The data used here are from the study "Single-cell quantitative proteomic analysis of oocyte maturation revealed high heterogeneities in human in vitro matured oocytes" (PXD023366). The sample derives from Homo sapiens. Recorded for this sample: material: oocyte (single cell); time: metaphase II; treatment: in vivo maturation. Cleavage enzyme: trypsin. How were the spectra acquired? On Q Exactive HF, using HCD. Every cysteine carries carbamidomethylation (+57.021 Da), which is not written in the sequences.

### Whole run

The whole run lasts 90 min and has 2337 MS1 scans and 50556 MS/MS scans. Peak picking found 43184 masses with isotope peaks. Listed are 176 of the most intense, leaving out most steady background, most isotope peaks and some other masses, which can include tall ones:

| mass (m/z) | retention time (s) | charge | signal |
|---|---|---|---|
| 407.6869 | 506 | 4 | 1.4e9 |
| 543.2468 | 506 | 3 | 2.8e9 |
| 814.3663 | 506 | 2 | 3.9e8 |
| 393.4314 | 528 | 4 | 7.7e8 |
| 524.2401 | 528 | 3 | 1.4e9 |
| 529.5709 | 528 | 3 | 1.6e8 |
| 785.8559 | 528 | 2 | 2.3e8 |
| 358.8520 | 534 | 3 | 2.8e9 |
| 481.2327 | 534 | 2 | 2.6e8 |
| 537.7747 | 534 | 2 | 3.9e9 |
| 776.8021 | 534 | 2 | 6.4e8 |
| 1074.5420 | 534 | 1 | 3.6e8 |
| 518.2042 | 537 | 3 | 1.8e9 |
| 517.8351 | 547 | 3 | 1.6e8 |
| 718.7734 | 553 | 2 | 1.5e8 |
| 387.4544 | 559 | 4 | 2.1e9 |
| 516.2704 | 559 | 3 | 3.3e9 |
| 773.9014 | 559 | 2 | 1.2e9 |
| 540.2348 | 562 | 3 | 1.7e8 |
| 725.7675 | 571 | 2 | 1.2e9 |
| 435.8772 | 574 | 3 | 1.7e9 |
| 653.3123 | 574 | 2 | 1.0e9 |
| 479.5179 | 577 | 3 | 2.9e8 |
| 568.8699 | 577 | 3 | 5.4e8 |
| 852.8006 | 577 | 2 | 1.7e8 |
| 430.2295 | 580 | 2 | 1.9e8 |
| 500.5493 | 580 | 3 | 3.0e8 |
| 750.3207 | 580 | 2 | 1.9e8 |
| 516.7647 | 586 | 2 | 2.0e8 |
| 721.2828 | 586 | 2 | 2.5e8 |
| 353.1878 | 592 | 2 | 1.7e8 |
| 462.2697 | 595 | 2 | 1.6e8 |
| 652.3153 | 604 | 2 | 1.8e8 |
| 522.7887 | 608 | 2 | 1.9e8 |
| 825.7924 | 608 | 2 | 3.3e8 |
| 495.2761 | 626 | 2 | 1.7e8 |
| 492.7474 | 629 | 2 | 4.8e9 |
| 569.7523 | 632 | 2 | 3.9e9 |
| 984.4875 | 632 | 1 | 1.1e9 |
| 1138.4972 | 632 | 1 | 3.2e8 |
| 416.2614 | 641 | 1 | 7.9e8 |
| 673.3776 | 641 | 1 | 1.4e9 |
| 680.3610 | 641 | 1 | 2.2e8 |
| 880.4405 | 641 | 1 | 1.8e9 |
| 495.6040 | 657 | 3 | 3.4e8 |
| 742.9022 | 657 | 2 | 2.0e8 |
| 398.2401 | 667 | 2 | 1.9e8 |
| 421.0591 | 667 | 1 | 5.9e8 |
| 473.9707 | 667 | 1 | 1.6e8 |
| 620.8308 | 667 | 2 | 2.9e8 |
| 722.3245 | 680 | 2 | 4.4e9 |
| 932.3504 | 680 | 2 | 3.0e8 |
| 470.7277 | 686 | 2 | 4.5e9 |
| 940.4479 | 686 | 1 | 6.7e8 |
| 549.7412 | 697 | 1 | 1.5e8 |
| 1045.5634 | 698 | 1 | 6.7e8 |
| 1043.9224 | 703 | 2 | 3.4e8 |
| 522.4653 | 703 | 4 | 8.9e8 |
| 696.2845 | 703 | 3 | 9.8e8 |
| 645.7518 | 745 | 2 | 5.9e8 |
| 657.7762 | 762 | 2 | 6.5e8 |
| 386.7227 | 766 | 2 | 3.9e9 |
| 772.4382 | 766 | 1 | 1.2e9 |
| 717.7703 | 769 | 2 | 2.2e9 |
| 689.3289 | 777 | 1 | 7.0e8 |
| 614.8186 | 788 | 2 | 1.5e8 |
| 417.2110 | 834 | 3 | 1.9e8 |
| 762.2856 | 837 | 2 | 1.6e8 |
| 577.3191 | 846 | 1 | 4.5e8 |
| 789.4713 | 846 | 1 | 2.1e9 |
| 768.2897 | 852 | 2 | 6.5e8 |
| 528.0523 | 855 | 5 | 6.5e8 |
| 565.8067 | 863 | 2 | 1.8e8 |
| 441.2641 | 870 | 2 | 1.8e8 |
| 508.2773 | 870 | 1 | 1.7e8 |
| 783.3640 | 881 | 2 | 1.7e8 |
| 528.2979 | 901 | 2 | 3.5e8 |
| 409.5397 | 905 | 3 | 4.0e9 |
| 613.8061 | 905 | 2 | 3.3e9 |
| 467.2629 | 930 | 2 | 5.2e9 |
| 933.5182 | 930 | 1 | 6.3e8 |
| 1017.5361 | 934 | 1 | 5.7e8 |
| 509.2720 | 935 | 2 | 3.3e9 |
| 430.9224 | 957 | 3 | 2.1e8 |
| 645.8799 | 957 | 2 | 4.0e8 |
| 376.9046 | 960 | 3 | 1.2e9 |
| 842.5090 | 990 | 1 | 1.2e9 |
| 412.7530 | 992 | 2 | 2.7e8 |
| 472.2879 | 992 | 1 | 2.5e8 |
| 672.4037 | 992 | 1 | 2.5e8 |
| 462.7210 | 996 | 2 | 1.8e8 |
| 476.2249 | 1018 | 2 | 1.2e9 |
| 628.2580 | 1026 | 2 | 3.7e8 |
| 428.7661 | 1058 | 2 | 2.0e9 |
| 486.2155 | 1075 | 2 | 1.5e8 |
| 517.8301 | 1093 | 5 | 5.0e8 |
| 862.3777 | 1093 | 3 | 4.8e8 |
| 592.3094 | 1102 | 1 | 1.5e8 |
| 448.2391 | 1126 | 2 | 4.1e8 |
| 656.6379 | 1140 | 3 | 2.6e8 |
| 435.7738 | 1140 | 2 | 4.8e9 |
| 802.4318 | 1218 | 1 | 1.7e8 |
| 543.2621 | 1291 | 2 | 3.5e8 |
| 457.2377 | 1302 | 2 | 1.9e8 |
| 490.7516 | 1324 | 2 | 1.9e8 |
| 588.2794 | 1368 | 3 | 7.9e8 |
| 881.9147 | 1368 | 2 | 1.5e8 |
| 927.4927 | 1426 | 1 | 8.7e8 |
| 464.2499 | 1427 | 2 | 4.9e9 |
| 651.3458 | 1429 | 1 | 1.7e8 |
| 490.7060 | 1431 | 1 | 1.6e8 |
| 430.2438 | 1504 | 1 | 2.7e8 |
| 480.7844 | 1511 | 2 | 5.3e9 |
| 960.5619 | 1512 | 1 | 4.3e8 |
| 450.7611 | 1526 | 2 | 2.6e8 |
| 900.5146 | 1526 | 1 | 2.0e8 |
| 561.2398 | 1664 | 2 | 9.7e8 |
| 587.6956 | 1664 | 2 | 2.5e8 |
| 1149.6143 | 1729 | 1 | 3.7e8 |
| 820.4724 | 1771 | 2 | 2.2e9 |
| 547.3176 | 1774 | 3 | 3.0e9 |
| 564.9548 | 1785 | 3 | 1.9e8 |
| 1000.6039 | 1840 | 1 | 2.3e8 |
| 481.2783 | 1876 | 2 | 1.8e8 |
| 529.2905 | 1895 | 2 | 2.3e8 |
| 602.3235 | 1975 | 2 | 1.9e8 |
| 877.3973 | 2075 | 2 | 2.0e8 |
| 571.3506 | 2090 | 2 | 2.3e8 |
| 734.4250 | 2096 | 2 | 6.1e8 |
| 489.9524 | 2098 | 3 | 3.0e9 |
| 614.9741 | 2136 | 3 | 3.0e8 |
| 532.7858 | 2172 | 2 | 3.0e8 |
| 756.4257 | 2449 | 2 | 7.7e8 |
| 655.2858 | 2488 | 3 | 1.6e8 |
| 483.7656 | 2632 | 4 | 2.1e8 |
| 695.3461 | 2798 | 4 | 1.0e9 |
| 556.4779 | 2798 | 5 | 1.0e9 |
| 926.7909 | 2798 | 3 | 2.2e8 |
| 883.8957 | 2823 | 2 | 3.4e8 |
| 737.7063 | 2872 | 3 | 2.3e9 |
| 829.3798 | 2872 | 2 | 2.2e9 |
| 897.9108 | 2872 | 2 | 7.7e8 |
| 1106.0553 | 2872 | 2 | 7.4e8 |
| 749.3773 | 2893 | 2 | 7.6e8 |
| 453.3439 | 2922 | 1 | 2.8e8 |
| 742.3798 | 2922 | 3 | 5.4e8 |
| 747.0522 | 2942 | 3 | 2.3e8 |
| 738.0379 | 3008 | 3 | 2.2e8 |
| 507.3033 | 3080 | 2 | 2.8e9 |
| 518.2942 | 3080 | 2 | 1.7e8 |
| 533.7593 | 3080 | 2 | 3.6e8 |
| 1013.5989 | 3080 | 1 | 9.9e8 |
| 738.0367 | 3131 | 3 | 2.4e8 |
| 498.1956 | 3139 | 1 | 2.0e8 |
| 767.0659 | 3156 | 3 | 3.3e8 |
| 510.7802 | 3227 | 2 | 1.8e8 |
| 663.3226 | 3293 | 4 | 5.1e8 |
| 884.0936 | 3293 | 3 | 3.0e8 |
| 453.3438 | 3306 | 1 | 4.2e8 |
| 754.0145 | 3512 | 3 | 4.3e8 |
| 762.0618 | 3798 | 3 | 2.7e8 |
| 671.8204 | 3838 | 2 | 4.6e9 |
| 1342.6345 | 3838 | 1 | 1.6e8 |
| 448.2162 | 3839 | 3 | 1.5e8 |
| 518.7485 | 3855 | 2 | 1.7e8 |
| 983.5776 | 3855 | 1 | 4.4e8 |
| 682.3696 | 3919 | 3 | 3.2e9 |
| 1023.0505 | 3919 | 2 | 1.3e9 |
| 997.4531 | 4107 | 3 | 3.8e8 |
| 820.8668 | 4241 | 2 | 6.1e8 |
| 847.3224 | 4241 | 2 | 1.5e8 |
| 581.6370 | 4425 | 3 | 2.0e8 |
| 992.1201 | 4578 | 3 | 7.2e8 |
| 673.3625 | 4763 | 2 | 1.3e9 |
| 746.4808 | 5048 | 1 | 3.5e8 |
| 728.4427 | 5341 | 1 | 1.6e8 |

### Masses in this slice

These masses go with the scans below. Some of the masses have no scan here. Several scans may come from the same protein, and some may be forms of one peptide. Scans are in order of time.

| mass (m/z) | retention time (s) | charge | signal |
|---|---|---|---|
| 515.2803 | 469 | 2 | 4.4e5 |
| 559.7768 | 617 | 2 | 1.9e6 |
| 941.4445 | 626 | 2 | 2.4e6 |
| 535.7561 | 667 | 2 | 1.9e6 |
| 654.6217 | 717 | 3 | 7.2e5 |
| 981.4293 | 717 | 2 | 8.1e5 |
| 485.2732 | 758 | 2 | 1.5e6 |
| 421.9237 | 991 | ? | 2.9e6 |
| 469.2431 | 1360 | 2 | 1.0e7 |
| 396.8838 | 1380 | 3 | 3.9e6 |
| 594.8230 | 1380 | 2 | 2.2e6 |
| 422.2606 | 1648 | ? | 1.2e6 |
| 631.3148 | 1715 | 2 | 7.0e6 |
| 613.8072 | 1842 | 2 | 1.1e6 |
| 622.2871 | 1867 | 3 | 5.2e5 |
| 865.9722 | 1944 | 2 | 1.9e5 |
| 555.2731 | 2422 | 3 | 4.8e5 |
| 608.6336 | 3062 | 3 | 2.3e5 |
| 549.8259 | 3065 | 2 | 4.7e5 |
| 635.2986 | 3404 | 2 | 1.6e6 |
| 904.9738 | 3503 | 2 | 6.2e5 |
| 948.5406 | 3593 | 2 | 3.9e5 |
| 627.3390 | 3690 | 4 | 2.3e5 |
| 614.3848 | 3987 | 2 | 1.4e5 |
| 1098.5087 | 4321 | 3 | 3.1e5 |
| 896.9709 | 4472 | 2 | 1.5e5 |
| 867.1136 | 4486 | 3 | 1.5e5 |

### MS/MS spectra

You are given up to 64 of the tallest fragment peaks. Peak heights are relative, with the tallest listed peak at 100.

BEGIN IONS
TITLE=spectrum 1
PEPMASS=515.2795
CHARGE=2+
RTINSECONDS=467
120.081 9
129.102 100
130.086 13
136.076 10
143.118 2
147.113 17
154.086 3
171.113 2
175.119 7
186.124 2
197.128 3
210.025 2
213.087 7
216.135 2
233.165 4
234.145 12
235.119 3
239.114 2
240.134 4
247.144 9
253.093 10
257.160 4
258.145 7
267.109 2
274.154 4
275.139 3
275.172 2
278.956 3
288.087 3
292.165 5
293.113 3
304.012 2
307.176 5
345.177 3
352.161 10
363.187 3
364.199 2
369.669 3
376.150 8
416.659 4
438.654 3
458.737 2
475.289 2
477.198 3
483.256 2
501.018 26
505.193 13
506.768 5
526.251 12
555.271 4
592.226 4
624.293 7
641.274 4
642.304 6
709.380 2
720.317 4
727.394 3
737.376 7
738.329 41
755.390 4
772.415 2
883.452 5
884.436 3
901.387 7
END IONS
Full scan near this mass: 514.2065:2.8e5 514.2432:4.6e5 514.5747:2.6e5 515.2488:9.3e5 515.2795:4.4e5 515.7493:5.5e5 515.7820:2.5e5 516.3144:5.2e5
Candidate: SGLEAPSLQK
Estimated probability: 70%
Identified fragments:
  129.102 y1-H2O
  130.086 y1-NH3
  147.113 y1
  240.134 b3-H2O
  257.160 y2-H2O
  258.145 b3
  275.172 y2
  475.289 y4
  506.768 precursor-NH3 2+
  555.271 b6
  624.293 b7-H2O
  642.304 b7
  727.394 a8
  737.376 b8-H2O
  755.390 b8
  772.415 y7
  883.452 b9

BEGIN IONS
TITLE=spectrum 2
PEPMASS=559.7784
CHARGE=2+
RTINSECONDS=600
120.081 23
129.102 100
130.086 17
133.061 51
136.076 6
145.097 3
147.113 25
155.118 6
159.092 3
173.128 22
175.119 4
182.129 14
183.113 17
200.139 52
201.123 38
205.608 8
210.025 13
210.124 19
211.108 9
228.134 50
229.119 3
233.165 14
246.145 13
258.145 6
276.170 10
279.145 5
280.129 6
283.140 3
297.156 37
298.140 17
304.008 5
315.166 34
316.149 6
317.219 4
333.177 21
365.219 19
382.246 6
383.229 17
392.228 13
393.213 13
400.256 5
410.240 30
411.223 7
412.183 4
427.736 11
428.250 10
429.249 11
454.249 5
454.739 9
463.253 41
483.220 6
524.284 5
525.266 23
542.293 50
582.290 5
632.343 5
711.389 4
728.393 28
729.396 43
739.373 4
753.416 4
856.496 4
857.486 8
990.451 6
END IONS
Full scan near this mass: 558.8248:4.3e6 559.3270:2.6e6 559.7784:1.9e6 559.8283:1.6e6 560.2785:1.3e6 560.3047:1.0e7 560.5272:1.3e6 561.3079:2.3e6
Candidate: KNEDGLWEK
Estimated probability: 90%
Identified fragments:
  129.102 y1-H2O
  130.086 y1-NH3
  147.113 y1
  159.092 immonium W
  258.145 y2-H2O
  632.343 y5
  990.451 y8

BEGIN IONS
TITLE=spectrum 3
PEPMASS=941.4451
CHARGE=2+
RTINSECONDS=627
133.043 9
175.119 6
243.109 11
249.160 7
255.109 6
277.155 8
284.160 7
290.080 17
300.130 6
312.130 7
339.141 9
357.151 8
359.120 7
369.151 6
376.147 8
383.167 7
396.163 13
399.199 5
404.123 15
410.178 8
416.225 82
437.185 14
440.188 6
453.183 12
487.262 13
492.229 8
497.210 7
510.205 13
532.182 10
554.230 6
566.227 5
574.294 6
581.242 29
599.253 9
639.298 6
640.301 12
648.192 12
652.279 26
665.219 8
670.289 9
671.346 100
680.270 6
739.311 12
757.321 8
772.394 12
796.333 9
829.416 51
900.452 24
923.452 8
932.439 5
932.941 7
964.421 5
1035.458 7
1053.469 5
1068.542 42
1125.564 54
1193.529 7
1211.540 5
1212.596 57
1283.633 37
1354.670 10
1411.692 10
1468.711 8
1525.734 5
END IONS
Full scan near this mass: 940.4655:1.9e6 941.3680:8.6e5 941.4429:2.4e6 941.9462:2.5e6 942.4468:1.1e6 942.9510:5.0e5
Candidate: GGGAGGGGGAASGPAAGTPSAPGSR
Estimated probability: 99%
Identified fragments:
  175.119 y1
  243.109 b4
  300.130 b5
  339.141 b6-H2O
  357.151 b6
  396.163 b7-H2O
  399.199 y4-NH3
  416.225 y4
  453.183 b8-H2O
  487.262 y5
  510.205 b9-H2O
  574.294 y6
  581.242 b10-H2O
  599.253 b10
  652.279 b11-H2O
  670.289 b11
  671.346 y7
  739.311 b12-H2O
  757.321 b12
  772.394 y8
  796.333 b13-H2O
  829.416 y9
  900.452 y10
  932.439 precursor-H2O 2+
  932.941 precursor-H2O 2+ M+1
  964.421 b15-H2O
  1035.458 b16-H2O
  1053.469 b16
  1068.542 y12
  1125.564 y13
  1193.529 b18-H2O
  1211.540 b18
  1212.596 y14
  1283.633 y15
  1354.670 y16
  1411.692 y17
  1468.711 y18
  1525.734 y19

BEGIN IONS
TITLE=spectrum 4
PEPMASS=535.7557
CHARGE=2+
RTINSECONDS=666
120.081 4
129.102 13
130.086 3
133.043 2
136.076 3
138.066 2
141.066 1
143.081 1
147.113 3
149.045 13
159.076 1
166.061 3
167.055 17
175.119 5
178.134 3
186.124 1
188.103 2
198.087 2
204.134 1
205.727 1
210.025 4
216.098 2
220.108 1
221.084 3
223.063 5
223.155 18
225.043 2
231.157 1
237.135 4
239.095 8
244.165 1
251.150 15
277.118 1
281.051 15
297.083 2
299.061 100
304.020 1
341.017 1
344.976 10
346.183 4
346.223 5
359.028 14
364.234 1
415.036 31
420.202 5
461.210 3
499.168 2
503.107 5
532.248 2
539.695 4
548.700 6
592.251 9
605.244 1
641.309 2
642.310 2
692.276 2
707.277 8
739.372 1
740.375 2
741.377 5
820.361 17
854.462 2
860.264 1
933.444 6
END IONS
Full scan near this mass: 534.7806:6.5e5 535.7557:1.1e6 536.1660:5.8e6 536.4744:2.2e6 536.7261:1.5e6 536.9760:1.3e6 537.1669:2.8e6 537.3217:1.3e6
Candidate: HLLN[Deamidated]GDNMR
Estimated probability: 99%
Identified fragments:
  175.119 y1
  223.155 a2
  251.150 b2
  346.223 b3-H2O
  364.234 b3
  420.202 y3
  592.251 y5
  707.277 y6
  820.361 y7
  933.444 y8

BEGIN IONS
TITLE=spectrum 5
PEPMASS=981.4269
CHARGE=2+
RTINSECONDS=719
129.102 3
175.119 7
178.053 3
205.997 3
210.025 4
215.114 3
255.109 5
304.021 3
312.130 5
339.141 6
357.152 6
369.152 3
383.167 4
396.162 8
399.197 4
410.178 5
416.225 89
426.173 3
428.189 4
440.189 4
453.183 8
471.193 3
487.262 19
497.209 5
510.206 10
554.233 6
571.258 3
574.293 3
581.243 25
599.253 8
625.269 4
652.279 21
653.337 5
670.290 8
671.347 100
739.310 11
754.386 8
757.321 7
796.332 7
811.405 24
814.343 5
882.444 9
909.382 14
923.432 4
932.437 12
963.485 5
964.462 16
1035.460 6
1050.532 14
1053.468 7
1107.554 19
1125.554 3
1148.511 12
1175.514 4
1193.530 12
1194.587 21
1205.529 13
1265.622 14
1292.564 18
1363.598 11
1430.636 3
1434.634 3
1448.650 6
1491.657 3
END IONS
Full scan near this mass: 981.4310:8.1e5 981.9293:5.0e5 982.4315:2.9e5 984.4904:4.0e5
Against scan 3, the neutral mass is about 79.96 Da heavier. Shared peaks include that scan's b11, b12, b16, y1, y4, y5, y6 and y7. Moved by the same mass: that scan's y9 to 909.382, y12 to 1148.511, y13 to 1205.529, y14 to 1292.564, y15 to 1363.598.
Candidate: GGGAGGGGGAASGPAAGT[Phospho]PSAPGSR
Estimated probability: 99%
Identified fragments:
  175.119 y1
  339.141 b6-H2O
  357.152 b6
  396.162 b7-H2O
  399.197 y4-NH3
  416.225 y4
  453.183 b8-H2O
  471.193 b8
  487.262 y5
  510.206 b9-H2O
  571.258 a10
  574.293 y6
  581.243 b10-H2O
  599.253 b10
  652.279 b11-H2O
  653.337 y7-H2O
  670.290 b11
  671.347 y7
  739.310 b12-H2O
  754.386 y8-H3PO4
  757.321 b12
  796.332 b13-H2O
  811.405 y9-H3PO4
  814.343 b13
  882.444 y10-H3PO4
  909.382 y9
  932.437 precursor-H3PO4 2+
  1035.460 b16-H2O
  1050.532 y12-H3PO4
  1053.468 b16
  1107.554 y13-H3PO4
  1148.511 y12
  1193.530 b18-H3PO4
  1194.587 y14-H3PO4
  1205.529 y13
  1265.622 y15-H3PO4
  1292.564 y14
  1363.598 y15
  1434.634 y16
  1448.650 b21-H3PO4
  1491.657 y17

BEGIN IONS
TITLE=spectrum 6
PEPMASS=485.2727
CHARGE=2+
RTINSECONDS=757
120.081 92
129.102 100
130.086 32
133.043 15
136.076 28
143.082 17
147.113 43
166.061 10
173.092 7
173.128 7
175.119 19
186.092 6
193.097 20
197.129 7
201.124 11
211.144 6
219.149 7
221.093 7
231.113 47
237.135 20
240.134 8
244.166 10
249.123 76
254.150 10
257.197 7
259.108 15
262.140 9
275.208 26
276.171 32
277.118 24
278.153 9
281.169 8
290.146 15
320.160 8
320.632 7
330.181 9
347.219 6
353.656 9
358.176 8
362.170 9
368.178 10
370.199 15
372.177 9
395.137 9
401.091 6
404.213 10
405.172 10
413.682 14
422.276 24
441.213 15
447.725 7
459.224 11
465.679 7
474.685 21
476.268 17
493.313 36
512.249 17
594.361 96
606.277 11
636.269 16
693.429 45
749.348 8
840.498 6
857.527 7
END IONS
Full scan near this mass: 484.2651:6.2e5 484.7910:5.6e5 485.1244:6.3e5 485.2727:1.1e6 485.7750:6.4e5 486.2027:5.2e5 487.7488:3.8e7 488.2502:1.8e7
Candidate: EFVTAFKK
Estimated probability: 99%
Identified fragments:
  120.081 immonium F
  129.102 y1-H2O
  130.086 y1-NH3
  147.113 y1
  173.092 int(TA)
  173.128 int(VT-CO)
  201.124 int(VT)
  249.123 a2
  257.197 y2-H2O
  259.108 b2-H2O
  275.208 y2
  276.171 int(FK)
  277.118 b2
  320.160 int(TAF)
  347.219 y6 2+
  358.176 b3-H2O
  422.276 y3
  459.224 b4-H2O
  476.268 precursor-H2O 2+
  493.313 y4
  594.361 y5
  693.429 y6
  840.498 y7

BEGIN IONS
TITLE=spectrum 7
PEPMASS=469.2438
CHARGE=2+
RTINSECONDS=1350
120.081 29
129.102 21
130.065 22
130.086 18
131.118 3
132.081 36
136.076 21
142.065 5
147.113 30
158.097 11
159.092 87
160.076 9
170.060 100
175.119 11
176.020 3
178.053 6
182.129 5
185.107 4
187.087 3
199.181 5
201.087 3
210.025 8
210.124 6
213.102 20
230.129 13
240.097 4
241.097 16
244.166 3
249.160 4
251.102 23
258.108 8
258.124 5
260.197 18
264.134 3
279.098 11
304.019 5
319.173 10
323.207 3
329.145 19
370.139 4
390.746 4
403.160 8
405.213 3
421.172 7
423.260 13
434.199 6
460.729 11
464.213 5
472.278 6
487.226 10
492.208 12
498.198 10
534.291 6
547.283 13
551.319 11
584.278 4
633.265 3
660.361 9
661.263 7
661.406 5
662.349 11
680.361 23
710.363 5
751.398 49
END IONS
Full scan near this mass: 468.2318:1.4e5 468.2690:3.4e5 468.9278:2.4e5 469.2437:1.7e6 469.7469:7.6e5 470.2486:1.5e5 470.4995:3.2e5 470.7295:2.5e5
Candidate: WAEQYLK
Estimated probability: 99%
Identified fragments:
  129.102 y1-H2O
  130.086 y1-NH3
  136.076 immonium Y
  147.113 y1
  159.092 immonium W
  230.129 a2
  258.124 b2
  260.197 y2
  329.145 int(AEQ)
  403.160 int(EQY-H2O)
  405.213 int(QYL)
  421.172 int(EQY)
  423.260 y3
  460.729 precursor-NH3 2+
  492.208 int(AEQY)
  498.198 b4-NH3
  534.291 y4-NH3
  551.319 y4
  661.263 b5-NH3
  662.349 y5-H2O
  680.361 y5
  751.398 y6

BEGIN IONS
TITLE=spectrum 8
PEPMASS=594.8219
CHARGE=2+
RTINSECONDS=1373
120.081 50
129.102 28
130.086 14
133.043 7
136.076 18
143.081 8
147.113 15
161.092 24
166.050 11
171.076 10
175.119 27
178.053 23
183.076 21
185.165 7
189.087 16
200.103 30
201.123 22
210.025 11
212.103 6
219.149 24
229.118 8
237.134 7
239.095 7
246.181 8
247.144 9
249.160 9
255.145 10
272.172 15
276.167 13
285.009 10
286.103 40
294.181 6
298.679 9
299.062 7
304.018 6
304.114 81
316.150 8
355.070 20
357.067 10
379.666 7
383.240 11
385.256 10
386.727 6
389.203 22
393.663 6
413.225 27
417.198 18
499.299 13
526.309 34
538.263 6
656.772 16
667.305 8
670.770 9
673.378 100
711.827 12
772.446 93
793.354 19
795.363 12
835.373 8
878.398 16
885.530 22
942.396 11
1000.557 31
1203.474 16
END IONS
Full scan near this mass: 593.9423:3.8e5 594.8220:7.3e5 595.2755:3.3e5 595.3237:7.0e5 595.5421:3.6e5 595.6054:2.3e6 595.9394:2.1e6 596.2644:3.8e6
Candidate: TSDIVFLHTR
Estimated probability: 99%
Identified fragments:
  120.081 immonium F
  161.092 a2
  171.076 b2-H2O
  175.119 y1
  189.087 b2
  201.123 int(DI-CO)
  229.118 int(DI)
  276.167 y2
  286.103 b3-H2O
  304.114 b3
  316.150 int(SDI)
  386.727 y6 2+
  389.203 a4
  413.225 y3
  417.198 b4
  526.309 y4
  673.378 y5
  772.446 y6
  885.530 y7
  1000.557 y8
Probably mixed in: FVM[Oxidation]QEEFSR (2+), giving b2 247.144, y4 538.263, y5 667.305, y6 795.363, y7 942.396

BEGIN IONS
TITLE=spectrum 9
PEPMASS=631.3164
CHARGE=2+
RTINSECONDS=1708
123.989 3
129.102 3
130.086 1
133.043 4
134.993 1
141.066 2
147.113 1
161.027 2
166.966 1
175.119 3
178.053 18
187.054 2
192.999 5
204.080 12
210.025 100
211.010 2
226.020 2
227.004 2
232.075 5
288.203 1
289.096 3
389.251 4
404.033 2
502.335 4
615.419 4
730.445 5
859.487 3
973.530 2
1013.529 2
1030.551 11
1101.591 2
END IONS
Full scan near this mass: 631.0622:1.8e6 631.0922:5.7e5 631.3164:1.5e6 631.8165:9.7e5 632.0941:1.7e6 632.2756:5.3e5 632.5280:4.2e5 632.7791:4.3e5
Candidate: CAGNEDIITLR
Estimated probability: 99%
Identified fragments:
  133.043 a1
  175.119 y1
  204.080 a2
  232.075 b2
  288.203 y2
  289.096 b3
  389.251 y3
  502.335 y4
  615.419 y5
  730.445 y6
  859.487 y7
  973.530 y8
  1013.529 y9-NH3
  1030.551 y9
  1101.591 y10

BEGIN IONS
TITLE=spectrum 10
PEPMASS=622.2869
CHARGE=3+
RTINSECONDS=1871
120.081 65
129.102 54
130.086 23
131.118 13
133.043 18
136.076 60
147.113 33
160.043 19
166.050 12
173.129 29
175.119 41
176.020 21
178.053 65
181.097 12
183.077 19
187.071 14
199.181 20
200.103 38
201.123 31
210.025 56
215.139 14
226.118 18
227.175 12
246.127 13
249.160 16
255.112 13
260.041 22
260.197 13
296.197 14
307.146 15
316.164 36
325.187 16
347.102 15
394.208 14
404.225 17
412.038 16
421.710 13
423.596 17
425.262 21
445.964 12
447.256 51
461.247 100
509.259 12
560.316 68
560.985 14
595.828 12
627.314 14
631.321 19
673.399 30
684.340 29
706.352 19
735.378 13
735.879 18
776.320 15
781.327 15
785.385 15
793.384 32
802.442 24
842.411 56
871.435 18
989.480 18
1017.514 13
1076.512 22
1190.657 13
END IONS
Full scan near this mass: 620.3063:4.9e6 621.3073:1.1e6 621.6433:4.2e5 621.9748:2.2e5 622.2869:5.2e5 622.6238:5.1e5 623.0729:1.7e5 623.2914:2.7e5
Candidate: LSLCGEESFGTGSDHIR
Estimated probability: 99%
Identified fragments:
  120.081 immonium F
  133.043 immonium C(cam)
  173.129 a2
  175.119 y1
  201.123 b2
  296.197 b3-H2O
  347.102 int(CGE)
  421.710 y8 2+
  425.262 y3
  627.314 y5
  684.340 y6
  785.385 y7
  842.411 y8
  989.480 y9
  1076.512 y10

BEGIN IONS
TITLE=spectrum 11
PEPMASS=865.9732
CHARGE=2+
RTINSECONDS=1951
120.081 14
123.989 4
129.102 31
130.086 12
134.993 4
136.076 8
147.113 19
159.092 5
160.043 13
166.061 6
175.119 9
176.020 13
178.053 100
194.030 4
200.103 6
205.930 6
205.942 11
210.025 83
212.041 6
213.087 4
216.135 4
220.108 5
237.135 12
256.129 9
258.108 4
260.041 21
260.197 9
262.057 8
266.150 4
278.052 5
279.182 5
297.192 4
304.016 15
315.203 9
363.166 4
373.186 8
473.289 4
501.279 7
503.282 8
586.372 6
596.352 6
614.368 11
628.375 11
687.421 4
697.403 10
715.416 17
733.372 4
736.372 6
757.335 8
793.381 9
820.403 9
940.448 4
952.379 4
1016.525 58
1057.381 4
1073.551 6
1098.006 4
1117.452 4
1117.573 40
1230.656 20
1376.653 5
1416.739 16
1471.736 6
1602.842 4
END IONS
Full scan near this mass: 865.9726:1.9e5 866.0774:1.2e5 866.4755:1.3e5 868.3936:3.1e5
Candidate: KSVWLTPVSTENEIK
Estimated probability: 99%
Identified fragments:
  129.102 y1-H2O
  130.086 y1-NH3
  147.113 y1
  159.092 immonium W
  216.135 b2
  260.197 y2
  297.192 b3-H2O
  315.203 b3
  373.186 int(SVW)
  473.289 a4
  501.279 b4
  503.282 y4
  586.372 a5
  596.352 b5-H2O
  614.368 b5
  687.421 a6
  697.403 b6-H2O
  715.416 b6
  733.372 y6
  736.372 b13 2+
  820.403 y7
  1016.525 y9
  1117.573 y10
  1230.656 y11
  1416.739 y12
  1471.736 b13
  1602.842 y14

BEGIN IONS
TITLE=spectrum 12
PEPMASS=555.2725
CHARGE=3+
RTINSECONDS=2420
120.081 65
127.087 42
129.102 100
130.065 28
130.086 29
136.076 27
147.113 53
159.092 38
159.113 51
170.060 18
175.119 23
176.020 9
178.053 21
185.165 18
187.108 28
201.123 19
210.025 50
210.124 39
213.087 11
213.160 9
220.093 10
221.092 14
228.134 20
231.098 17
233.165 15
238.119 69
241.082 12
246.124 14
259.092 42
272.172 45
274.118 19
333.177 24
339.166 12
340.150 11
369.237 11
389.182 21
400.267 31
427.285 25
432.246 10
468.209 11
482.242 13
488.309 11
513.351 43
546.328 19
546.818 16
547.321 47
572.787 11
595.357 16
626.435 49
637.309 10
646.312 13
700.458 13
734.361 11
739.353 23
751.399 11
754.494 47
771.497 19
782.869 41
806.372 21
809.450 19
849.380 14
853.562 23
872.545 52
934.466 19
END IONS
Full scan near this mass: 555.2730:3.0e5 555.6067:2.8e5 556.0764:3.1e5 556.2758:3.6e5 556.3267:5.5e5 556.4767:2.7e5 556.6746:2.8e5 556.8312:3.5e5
Candidate: VSWEEVKNEMVGEK
Estimated probability: 99%
Identified fragments:
  129.102 y1-H2O
  130.086 y1-NH3
  147.113 y1
  159.092 immonium W
  159.113 a2
  187.108 b2
  333.177 y3
  432.246 y4
  572.787 y10-H2O 2+
  637.309 y11-H2O 2+
  646.312 y11 2+
  739.353 y12 2+
  782.869 y13 2+
  806.372 y7
  934.466 y8

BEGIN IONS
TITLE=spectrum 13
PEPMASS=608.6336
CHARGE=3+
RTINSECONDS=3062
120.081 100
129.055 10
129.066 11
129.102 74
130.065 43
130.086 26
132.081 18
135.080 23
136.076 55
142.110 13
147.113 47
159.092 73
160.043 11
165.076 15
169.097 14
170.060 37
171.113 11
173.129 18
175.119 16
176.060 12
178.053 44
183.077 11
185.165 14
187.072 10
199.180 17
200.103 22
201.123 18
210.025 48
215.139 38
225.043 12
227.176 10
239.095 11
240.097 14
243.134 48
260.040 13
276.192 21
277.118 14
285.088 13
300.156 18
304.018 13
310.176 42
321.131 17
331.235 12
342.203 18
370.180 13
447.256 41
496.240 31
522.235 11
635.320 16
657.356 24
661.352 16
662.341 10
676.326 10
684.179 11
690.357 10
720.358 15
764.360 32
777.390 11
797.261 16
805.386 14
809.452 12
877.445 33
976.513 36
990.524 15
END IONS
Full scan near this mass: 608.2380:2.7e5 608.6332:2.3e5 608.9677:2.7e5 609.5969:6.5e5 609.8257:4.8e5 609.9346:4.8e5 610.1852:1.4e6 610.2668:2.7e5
Candidate: WDLSKFEEQGASDLAK
Estimated probability: 90%
Identified fragments:
  120.081 immonium F
  129.102 y1-H2O
  130.086 y1-NH3
  147.113 y1
  159.092 immonium W
  201.123 y2-NH3
  300.156 int(DLA)
  331.235 y3
  661.352 y7
  777.390 b6

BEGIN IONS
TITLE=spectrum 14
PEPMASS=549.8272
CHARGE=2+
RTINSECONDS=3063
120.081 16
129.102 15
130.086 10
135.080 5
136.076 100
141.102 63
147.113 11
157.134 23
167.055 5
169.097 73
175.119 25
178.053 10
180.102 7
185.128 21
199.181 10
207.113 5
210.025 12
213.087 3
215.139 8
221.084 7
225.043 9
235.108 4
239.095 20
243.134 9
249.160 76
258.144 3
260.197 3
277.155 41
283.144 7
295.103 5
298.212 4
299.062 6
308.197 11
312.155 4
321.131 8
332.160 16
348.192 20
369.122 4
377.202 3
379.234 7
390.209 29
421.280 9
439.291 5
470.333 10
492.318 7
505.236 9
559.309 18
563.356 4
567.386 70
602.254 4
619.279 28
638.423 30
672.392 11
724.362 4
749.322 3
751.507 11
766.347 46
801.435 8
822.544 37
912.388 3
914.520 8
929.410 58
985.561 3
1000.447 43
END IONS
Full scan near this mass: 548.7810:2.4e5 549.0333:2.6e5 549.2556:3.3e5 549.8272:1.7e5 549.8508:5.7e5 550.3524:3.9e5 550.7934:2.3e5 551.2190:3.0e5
Candidate: LALELPDVTK
Estimated probability: 90%
Identified fragments:
  129.102 y1-H2O
  130.086 y1-NH3
  147.113 y1
  157.134 a2
  185.128 b2
  298.212 b3
  559.309 y5
  672.392 y6
  801.435 y7
  914.520 y8
  985.561 y9

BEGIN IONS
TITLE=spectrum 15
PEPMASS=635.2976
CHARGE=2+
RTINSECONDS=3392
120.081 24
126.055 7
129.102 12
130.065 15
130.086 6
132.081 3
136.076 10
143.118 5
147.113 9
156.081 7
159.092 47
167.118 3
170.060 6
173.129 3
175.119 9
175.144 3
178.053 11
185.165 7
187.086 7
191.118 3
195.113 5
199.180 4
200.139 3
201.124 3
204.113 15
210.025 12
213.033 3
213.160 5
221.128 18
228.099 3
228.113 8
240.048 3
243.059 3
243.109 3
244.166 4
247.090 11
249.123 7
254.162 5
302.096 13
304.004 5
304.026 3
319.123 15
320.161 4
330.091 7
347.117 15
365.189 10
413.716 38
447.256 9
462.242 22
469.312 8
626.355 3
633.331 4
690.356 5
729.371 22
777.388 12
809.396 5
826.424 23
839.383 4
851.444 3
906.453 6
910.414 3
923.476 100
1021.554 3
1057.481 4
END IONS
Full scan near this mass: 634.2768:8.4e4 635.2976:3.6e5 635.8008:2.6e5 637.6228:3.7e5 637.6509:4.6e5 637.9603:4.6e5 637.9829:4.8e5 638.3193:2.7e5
Candidate: WCPPPFFYR
Estimated probability: 98%
Identified fragments:
  120.081 immonium F
  136.076 immonium Y
  159.092 immonium W
  167.118 int(PP-CO)
  175.119 y1
  195.113 int(PP)
  319.123 a2
  347.117 b2
  365.189 y5 2+
  413.716 y6 2+
  462.242 y7 2+
  729.371 y5
  809.396 y6-NH3
  826.424 y6
  906.453 y7-NH3
  923.476 y7

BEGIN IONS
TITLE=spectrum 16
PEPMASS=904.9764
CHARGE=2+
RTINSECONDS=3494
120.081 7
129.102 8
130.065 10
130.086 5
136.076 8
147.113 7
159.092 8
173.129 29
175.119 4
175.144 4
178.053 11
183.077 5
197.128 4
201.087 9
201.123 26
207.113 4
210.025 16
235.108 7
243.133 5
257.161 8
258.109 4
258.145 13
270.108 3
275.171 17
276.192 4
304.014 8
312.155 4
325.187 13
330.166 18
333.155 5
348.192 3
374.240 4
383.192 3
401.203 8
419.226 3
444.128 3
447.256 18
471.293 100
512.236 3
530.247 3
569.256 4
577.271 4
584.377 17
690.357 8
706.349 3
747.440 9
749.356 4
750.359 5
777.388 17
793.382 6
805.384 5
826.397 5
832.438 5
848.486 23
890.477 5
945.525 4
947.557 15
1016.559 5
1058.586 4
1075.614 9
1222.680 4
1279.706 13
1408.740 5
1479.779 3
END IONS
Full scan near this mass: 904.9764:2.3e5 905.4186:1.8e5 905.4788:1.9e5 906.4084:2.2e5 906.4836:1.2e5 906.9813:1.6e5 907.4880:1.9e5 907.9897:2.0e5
Candidate: SLEAEGFQVTYLPVQK
Estimated probability: 99%
Identified fragments:
  120.081 immonium F
  129.102 y1-H2O
  130.086 y1-NH3
  136.076 immonium Y
  147.113 y1
  173.129 a2
  183.077 int(EA-H2O)
  197.128 int(PV)
  201.087 int(EA)
  201.123 b2
  243.133 int(LE)
  257.161 y2-H2O
  258.109 int(AEG)
  258.145 y2-NH3
  275.171 y2
  312.155 b3-H2O
  325.187 int(PVQ)
  330.166 b3
  333.155 int(GFQ)
  374.240 y3
  383.192 b4-H2O
  401.203 b4
  471.293 y4
  512.236 b5-H2O
  530.247 b5
  569.256 b6-H2O
  584.377 y5
  747.440 y6
  848.486 y7
  947.557 y8
  1058.586 y9-NH3
  1075.614 y9
  1222.680 y10
  1279.706 y11
  1408.740 y12
  1479.779 y13

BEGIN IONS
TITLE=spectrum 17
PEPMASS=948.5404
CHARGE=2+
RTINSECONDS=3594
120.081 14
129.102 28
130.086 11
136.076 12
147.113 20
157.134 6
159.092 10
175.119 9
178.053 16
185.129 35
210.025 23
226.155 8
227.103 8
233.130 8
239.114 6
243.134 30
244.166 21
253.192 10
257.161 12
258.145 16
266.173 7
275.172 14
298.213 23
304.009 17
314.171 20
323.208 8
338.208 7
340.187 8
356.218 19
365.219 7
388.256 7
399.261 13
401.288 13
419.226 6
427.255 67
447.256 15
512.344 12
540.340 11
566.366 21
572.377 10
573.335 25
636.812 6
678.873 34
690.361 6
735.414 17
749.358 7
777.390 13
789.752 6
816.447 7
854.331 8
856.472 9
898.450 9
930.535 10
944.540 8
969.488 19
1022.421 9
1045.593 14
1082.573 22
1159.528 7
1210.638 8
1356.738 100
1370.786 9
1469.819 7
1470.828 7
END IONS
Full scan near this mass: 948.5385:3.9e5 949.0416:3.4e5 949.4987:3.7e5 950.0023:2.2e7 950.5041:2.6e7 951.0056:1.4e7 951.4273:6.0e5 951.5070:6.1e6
Against scan 14, this peptide measures about 797.43 Da heavier. Shared peaks include scan 14's b2, b3 and y1. Shifted by that mass: scan 14's y5 to 1356.738 (y12 here), y6 to 1469.819 (y13 here).
Candidate: LALELPDVTKEDLAIQK
Estimated probability: 99%
Identified fragments:
  129.102 y1-H2O
  130.086 y1-NH3
  147.113 y1
  157.134 a2
  185.129 b2
  243.134 int(LE)
  257.161 y2-H2O
  258.145 y2-NH3
  275.172 y2
  298.213 b3
  314.171 int(ALE)
  338.208 int(LEL-H2O)
  340.187 int(ELP)
  356.218 int(LEL)
  388.256 y3
  399.261 a4
  427.255 b4
  512.344 a5
  540.340 b5
  572.377 y5
  678.873 y12 2+
  735.414 y13 2+
  816.447 y7
  856.472 y15 2+
  944.540 y8
  1045.593 y9
  1356.738 y12
  1469.819 y13
  1470.828 y13 M+1

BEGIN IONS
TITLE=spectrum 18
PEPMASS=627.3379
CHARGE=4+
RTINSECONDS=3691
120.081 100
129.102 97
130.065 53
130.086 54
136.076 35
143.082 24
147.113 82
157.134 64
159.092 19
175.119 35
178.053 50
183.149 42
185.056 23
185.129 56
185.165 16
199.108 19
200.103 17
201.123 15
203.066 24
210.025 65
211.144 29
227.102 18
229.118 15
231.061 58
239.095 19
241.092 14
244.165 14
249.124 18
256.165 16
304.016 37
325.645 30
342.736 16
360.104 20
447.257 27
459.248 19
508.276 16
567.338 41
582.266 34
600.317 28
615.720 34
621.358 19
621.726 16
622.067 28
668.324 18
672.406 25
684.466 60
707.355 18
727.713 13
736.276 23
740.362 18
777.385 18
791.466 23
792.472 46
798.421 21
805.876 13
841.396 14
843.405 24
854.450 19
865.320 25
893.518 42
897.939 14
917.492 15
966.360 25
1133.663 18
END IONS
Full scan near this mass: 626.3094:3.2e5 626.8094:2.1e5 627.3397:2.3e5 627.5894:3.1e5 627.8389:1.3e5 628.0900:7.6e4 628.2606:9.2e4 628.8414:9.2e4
Candidate: IAAAGLDVTSPEPLPTNHPLLTLK, carrying a calcium ion in place of two protons (+37.947 Da) at an undetermined site
Estimated probability: 40%
Identified fragments:
  129.102 y1-H2O
  130.086 y1-NH3
  147.113 y1
  157.134 a2
  185.129 b2
  200.103 int(AAG)
  256.165 b3
  342.736 y6 2+
  567.338 y10 2+
  672.406 y12 2+
  684.466 y6
  798.421 y23 3+
  1133.663 y10

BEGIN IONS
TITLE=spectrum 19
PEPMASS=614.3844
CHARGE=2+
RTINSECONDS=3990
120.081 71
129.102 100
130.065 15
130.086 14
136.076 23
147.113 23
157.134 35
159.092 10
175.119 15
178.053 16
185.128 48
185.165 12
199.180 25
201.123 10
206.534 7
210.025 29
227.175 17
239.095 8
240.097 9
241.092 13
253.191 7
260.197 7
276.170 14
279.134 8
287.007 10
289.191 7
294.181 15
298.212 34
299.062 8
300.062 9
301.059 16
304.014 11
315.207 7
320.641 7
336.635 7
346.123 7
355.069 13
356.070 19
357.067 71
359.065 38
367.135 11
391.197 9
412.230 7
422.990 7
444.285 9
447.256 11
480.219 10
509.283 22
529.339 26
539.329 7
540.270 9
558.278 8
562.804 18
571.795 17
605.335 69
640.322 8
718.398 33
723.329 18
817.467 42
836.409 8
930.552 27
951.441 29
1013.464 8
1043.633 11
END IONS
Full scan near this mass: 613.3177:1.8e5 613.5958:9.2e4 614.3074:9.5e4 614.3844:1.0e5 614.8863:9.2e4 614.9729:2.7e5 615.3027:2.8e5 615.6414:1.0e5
Candidate: ALLLVTEDILK
Estimated probability: 99%
Identified fragments:
  129.102 y1-H2O
  130.086 y1-NH3
  147.113 y1
  157.134 a2
  185.128 b2
  260.197 y2
  298.212 b3
  346.123 int(TED)
  718.398 y6
  817.467 y7
  930.552 y8
  1043.633 y9

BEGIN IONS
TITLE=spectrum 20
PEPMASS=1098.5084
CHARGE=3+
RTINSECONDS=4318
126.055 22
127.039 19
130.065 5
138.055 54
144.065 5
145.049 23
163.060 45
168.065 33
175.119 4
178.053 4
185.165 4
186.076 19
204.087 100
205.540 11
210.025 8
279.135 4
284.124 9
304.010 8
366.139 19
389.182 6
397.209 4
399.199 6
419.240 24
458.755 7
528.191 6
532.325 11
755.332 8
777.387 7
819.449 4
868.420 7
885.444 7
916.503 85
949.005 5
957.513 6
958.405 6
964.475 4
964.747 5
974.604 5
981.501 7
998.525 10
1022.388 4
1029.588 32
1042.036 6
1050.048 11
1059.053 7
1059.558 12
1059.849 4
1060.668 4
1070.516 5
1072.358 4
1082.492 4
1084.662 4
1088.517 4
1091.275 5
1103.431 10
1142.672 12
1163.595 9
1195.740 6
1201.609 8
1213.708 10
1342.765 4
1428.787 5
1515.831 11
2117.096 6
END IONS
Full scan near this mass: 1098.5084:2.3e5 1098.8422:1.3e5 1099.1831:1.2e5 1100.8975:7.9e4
Candidate: QGN[Glycan:HexNAc2Hex6]VSSQAILPTWLPFR via the M+1 peak
Estimated probability: 90%
Identified fragments:
  138.055 ox HexNAc fragment
  144.065 ox HexNAc fragment
  168.065 ox HexNAc-2H2O
  175.119 y1
  186.076 ox HexNAc-H2O
  204.087 ox HexNAc
  366.139 ox HexHexNAc
  399.199 b4
  419.240 y3
  458.755 y7 2+
  528.191 ox Hex2HexNAc
  532.325 y4
  755.332 b8-NH3
  819.449 y6
  868.420 b9-NH3
  885.444 b9
  916.503 y7
  957.513 Y0 2+
  981.501 b10-NH3
  998.525 b10
  1029.588 y8
  1059.053 Y1 2+
  1059.558 Y1 2+ M+1
  1142.672 y9
  1213.708 y10
  1428.787 y12
  1515.831 y13
  2117.096 Y1

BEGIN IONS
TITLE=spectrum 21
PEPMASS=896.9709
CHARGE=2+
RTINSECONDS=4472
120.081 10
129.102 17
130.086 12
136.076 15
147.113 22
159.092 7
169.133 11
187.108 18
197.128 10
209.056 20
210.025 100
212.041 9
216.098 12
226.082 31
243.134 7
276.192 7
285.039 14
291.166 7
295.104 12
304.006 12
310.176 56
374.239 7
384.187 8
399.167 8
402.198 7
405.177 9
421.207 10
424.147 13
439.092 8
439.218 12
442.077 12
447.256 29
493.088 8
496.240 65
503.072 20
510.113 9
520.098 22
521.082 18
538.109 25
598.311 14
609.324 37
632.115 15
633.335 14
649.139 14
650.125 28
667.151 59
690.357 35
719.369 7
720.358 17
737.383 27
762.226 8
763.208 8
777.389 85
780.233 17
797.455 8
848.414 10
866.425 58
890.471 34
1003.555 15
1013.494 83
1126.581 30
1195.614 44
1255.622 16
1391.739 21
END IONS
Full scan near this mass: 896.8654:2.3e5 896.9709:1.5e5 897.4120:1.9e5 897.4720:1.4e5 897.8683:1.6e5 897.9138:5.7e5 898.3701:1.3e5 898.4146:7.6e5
Candidate: VSSQPVPWDFYINLK
Estimated probability: 90%
Identified fragments:
  120.081 immonium F
  129.102 y1-H2O
  130.086 y1-NH3
  136.076 immonium Y
  147.113 y1
  159.092 immonium W
  187.108 b2
  374.239 y3
  384.187 b4-H2O
  402.198 b4
  797.455 y6
  1195.614 y9
  1391.739 y11

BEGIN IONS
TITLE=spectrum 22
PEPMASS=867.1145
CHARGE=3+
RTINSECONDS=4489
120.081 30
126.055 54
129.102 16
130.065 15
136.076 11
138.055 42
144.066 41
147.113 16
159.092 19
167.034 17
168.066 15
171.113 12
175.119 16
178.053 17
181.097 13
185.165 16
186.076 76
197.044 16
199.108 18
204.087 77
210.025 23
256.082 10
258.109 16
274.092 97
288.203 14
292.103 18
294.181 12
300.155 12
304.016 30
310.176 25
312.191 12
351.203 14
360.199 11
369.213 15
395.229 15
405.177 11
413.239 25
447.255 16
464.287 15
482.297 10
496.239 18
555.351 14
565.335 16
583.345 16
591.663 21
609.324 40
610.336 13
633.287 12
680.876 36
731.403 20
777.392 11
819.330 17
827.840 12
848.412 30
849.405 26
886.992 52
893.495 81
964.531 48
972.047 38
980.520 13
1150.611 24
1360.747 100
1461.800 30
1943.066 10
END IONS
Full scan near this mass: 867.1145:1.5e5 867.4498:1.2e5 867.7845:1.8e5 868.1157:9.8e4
Candidate: GLPTITPLWAPSVHIGQR plus O-linked sugar of composition HexNAc1Hex1NeuAc1 (+656.228 Da), site not determined
Estimated probability: 90%
Identified fragments:
  138.055 ox HexNAc fragment
  144.066 ox HexNAc fragment
  159.092 immonium W
  168.066 ox HexNAc-2H2O
  171.113 b2
  175.119 y1
  181.097 int(PT-H2O)
  186.076 ox HexNAc-H2O
  199.108 int(PT)
  204.087 ox HexNAc
  274.092 ox NeuAc-H2O
  292.103 ox NeuAc
  294.181 int(LPT-H2O)
  312.191 int(LPT)
  351.203 b4-H2O
  360.199 y3
  369.213 b4
  413.239 int(PTIT)
  447.255 y8 2+
  464.287 b5-H2O
  482.297 b5
  555.351 a6
  565.335 b6-H2O
  583.345 b6
  591.663 y16 3+
  610.336 y5
  680.876 y12 2+
  731.403 y13 2+
  886.992 y16 2+
  893.495 y8
  964.531 y9
  972.047 Y0 2+
  1150.611 y10
  1360.747 y12
  1461.800 y13

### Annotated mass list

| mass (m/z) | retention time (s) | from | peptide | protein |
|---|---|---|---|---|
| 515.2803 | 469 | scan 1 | SGLEAPSLQK (uncertain) | TLE7, if the peptide is right |
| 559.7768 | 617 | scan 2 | KNEDGLWEK | NTAN1 |
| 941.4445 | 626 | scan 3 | GGGAGGGGGAASGPAAGTPSAPGSR | YBX2 |
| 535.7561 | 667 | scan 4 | HLLN[Deamidated]GDNMR | PITRM1 |
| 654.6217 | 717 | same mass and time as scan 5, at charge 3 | GGGAGGGGGAASGPAAGT[Phospho]PSAPGSR | YBX2 |
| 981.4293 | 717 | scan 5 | GGGAGGGGGAASGPAAGT[Phospho]PSAPGSR | YBX2 |
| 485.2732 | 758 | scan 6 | EFVTAFKK | PDIA4 |
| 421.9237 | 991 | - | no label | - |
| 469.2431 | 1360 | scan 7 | WAEQYLK | ERP29 |
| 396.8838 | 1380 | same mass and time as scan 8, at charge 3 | TSDIVFLHTR | TLE7 |
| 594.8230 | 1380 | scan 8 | TSDIVFLHTR | TLE7 |
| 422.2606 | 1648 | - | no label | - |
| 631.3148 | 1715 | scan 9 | CAGNEDIITLR | PCNA |
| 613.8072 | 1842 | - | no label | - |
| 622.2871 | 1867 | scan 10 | LSLCGEESFGTGSDHIR | PGM1 |
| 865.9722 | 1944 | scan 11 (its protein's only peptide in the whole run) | KSVWLTPVSTENEIK | OOSP2 (rests on one peptide) |
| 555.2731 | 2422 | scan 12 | VSWEEVKNEMVGEK | HARS1 |
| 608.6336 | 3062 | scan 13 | WDLSKFEEQGASDLAK | EFL1 |
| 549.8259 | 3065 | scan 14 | LALELPDVTK | RMDN3 |
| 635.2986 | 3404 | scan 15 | WCPPPFFYR | YBX2 |
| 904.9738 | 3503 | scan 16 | SLEAEGFQVTYLPVQK | NFS1 |
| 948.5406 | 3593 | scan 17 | LALELPDVTKEDLAIQK | RMDN3 |
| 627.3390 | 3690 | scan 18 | IAAAGLDVTSPEPLPTNHPLLTLK plus a calcium ion in place of two protons (+37.947 Da), site not determined (only a guess) | GRHPR, if the peptide is right |
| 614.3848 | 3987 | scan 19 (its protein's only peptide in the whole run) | ALLLVTEDILK | GLYATL1 (rests on one peptide) |
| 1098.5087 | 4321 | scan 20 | QGN[Glycan:HexNAc2Hex6]VSSQAILPTWLPFR via the M+1 peak | ZP3 |
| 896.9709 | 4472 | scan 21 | VSSQPVPWDFYINLK | BUB1B |
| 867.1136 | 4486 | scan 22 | GLPTITPLWAPSVHIGQR with O-linked sugar of composition HexNAc1Hex1NeuAc1 (+656.228 Da) (unlocalised) | ASTL |

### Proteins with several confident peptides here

- Scans 3, 5 and 15: 2 peptides of Y-box-binding protein 2 (YBX2, Q9Y2T7). These scans cover residues 40-64 and 223-231 of its 364 residues.
- Scans 14 and 17: 2 peptides of Regulator of microtubule dynamics protein 3 (RMDN3, Q96TC7). These scans cover residues 443-459 of its 470 residues.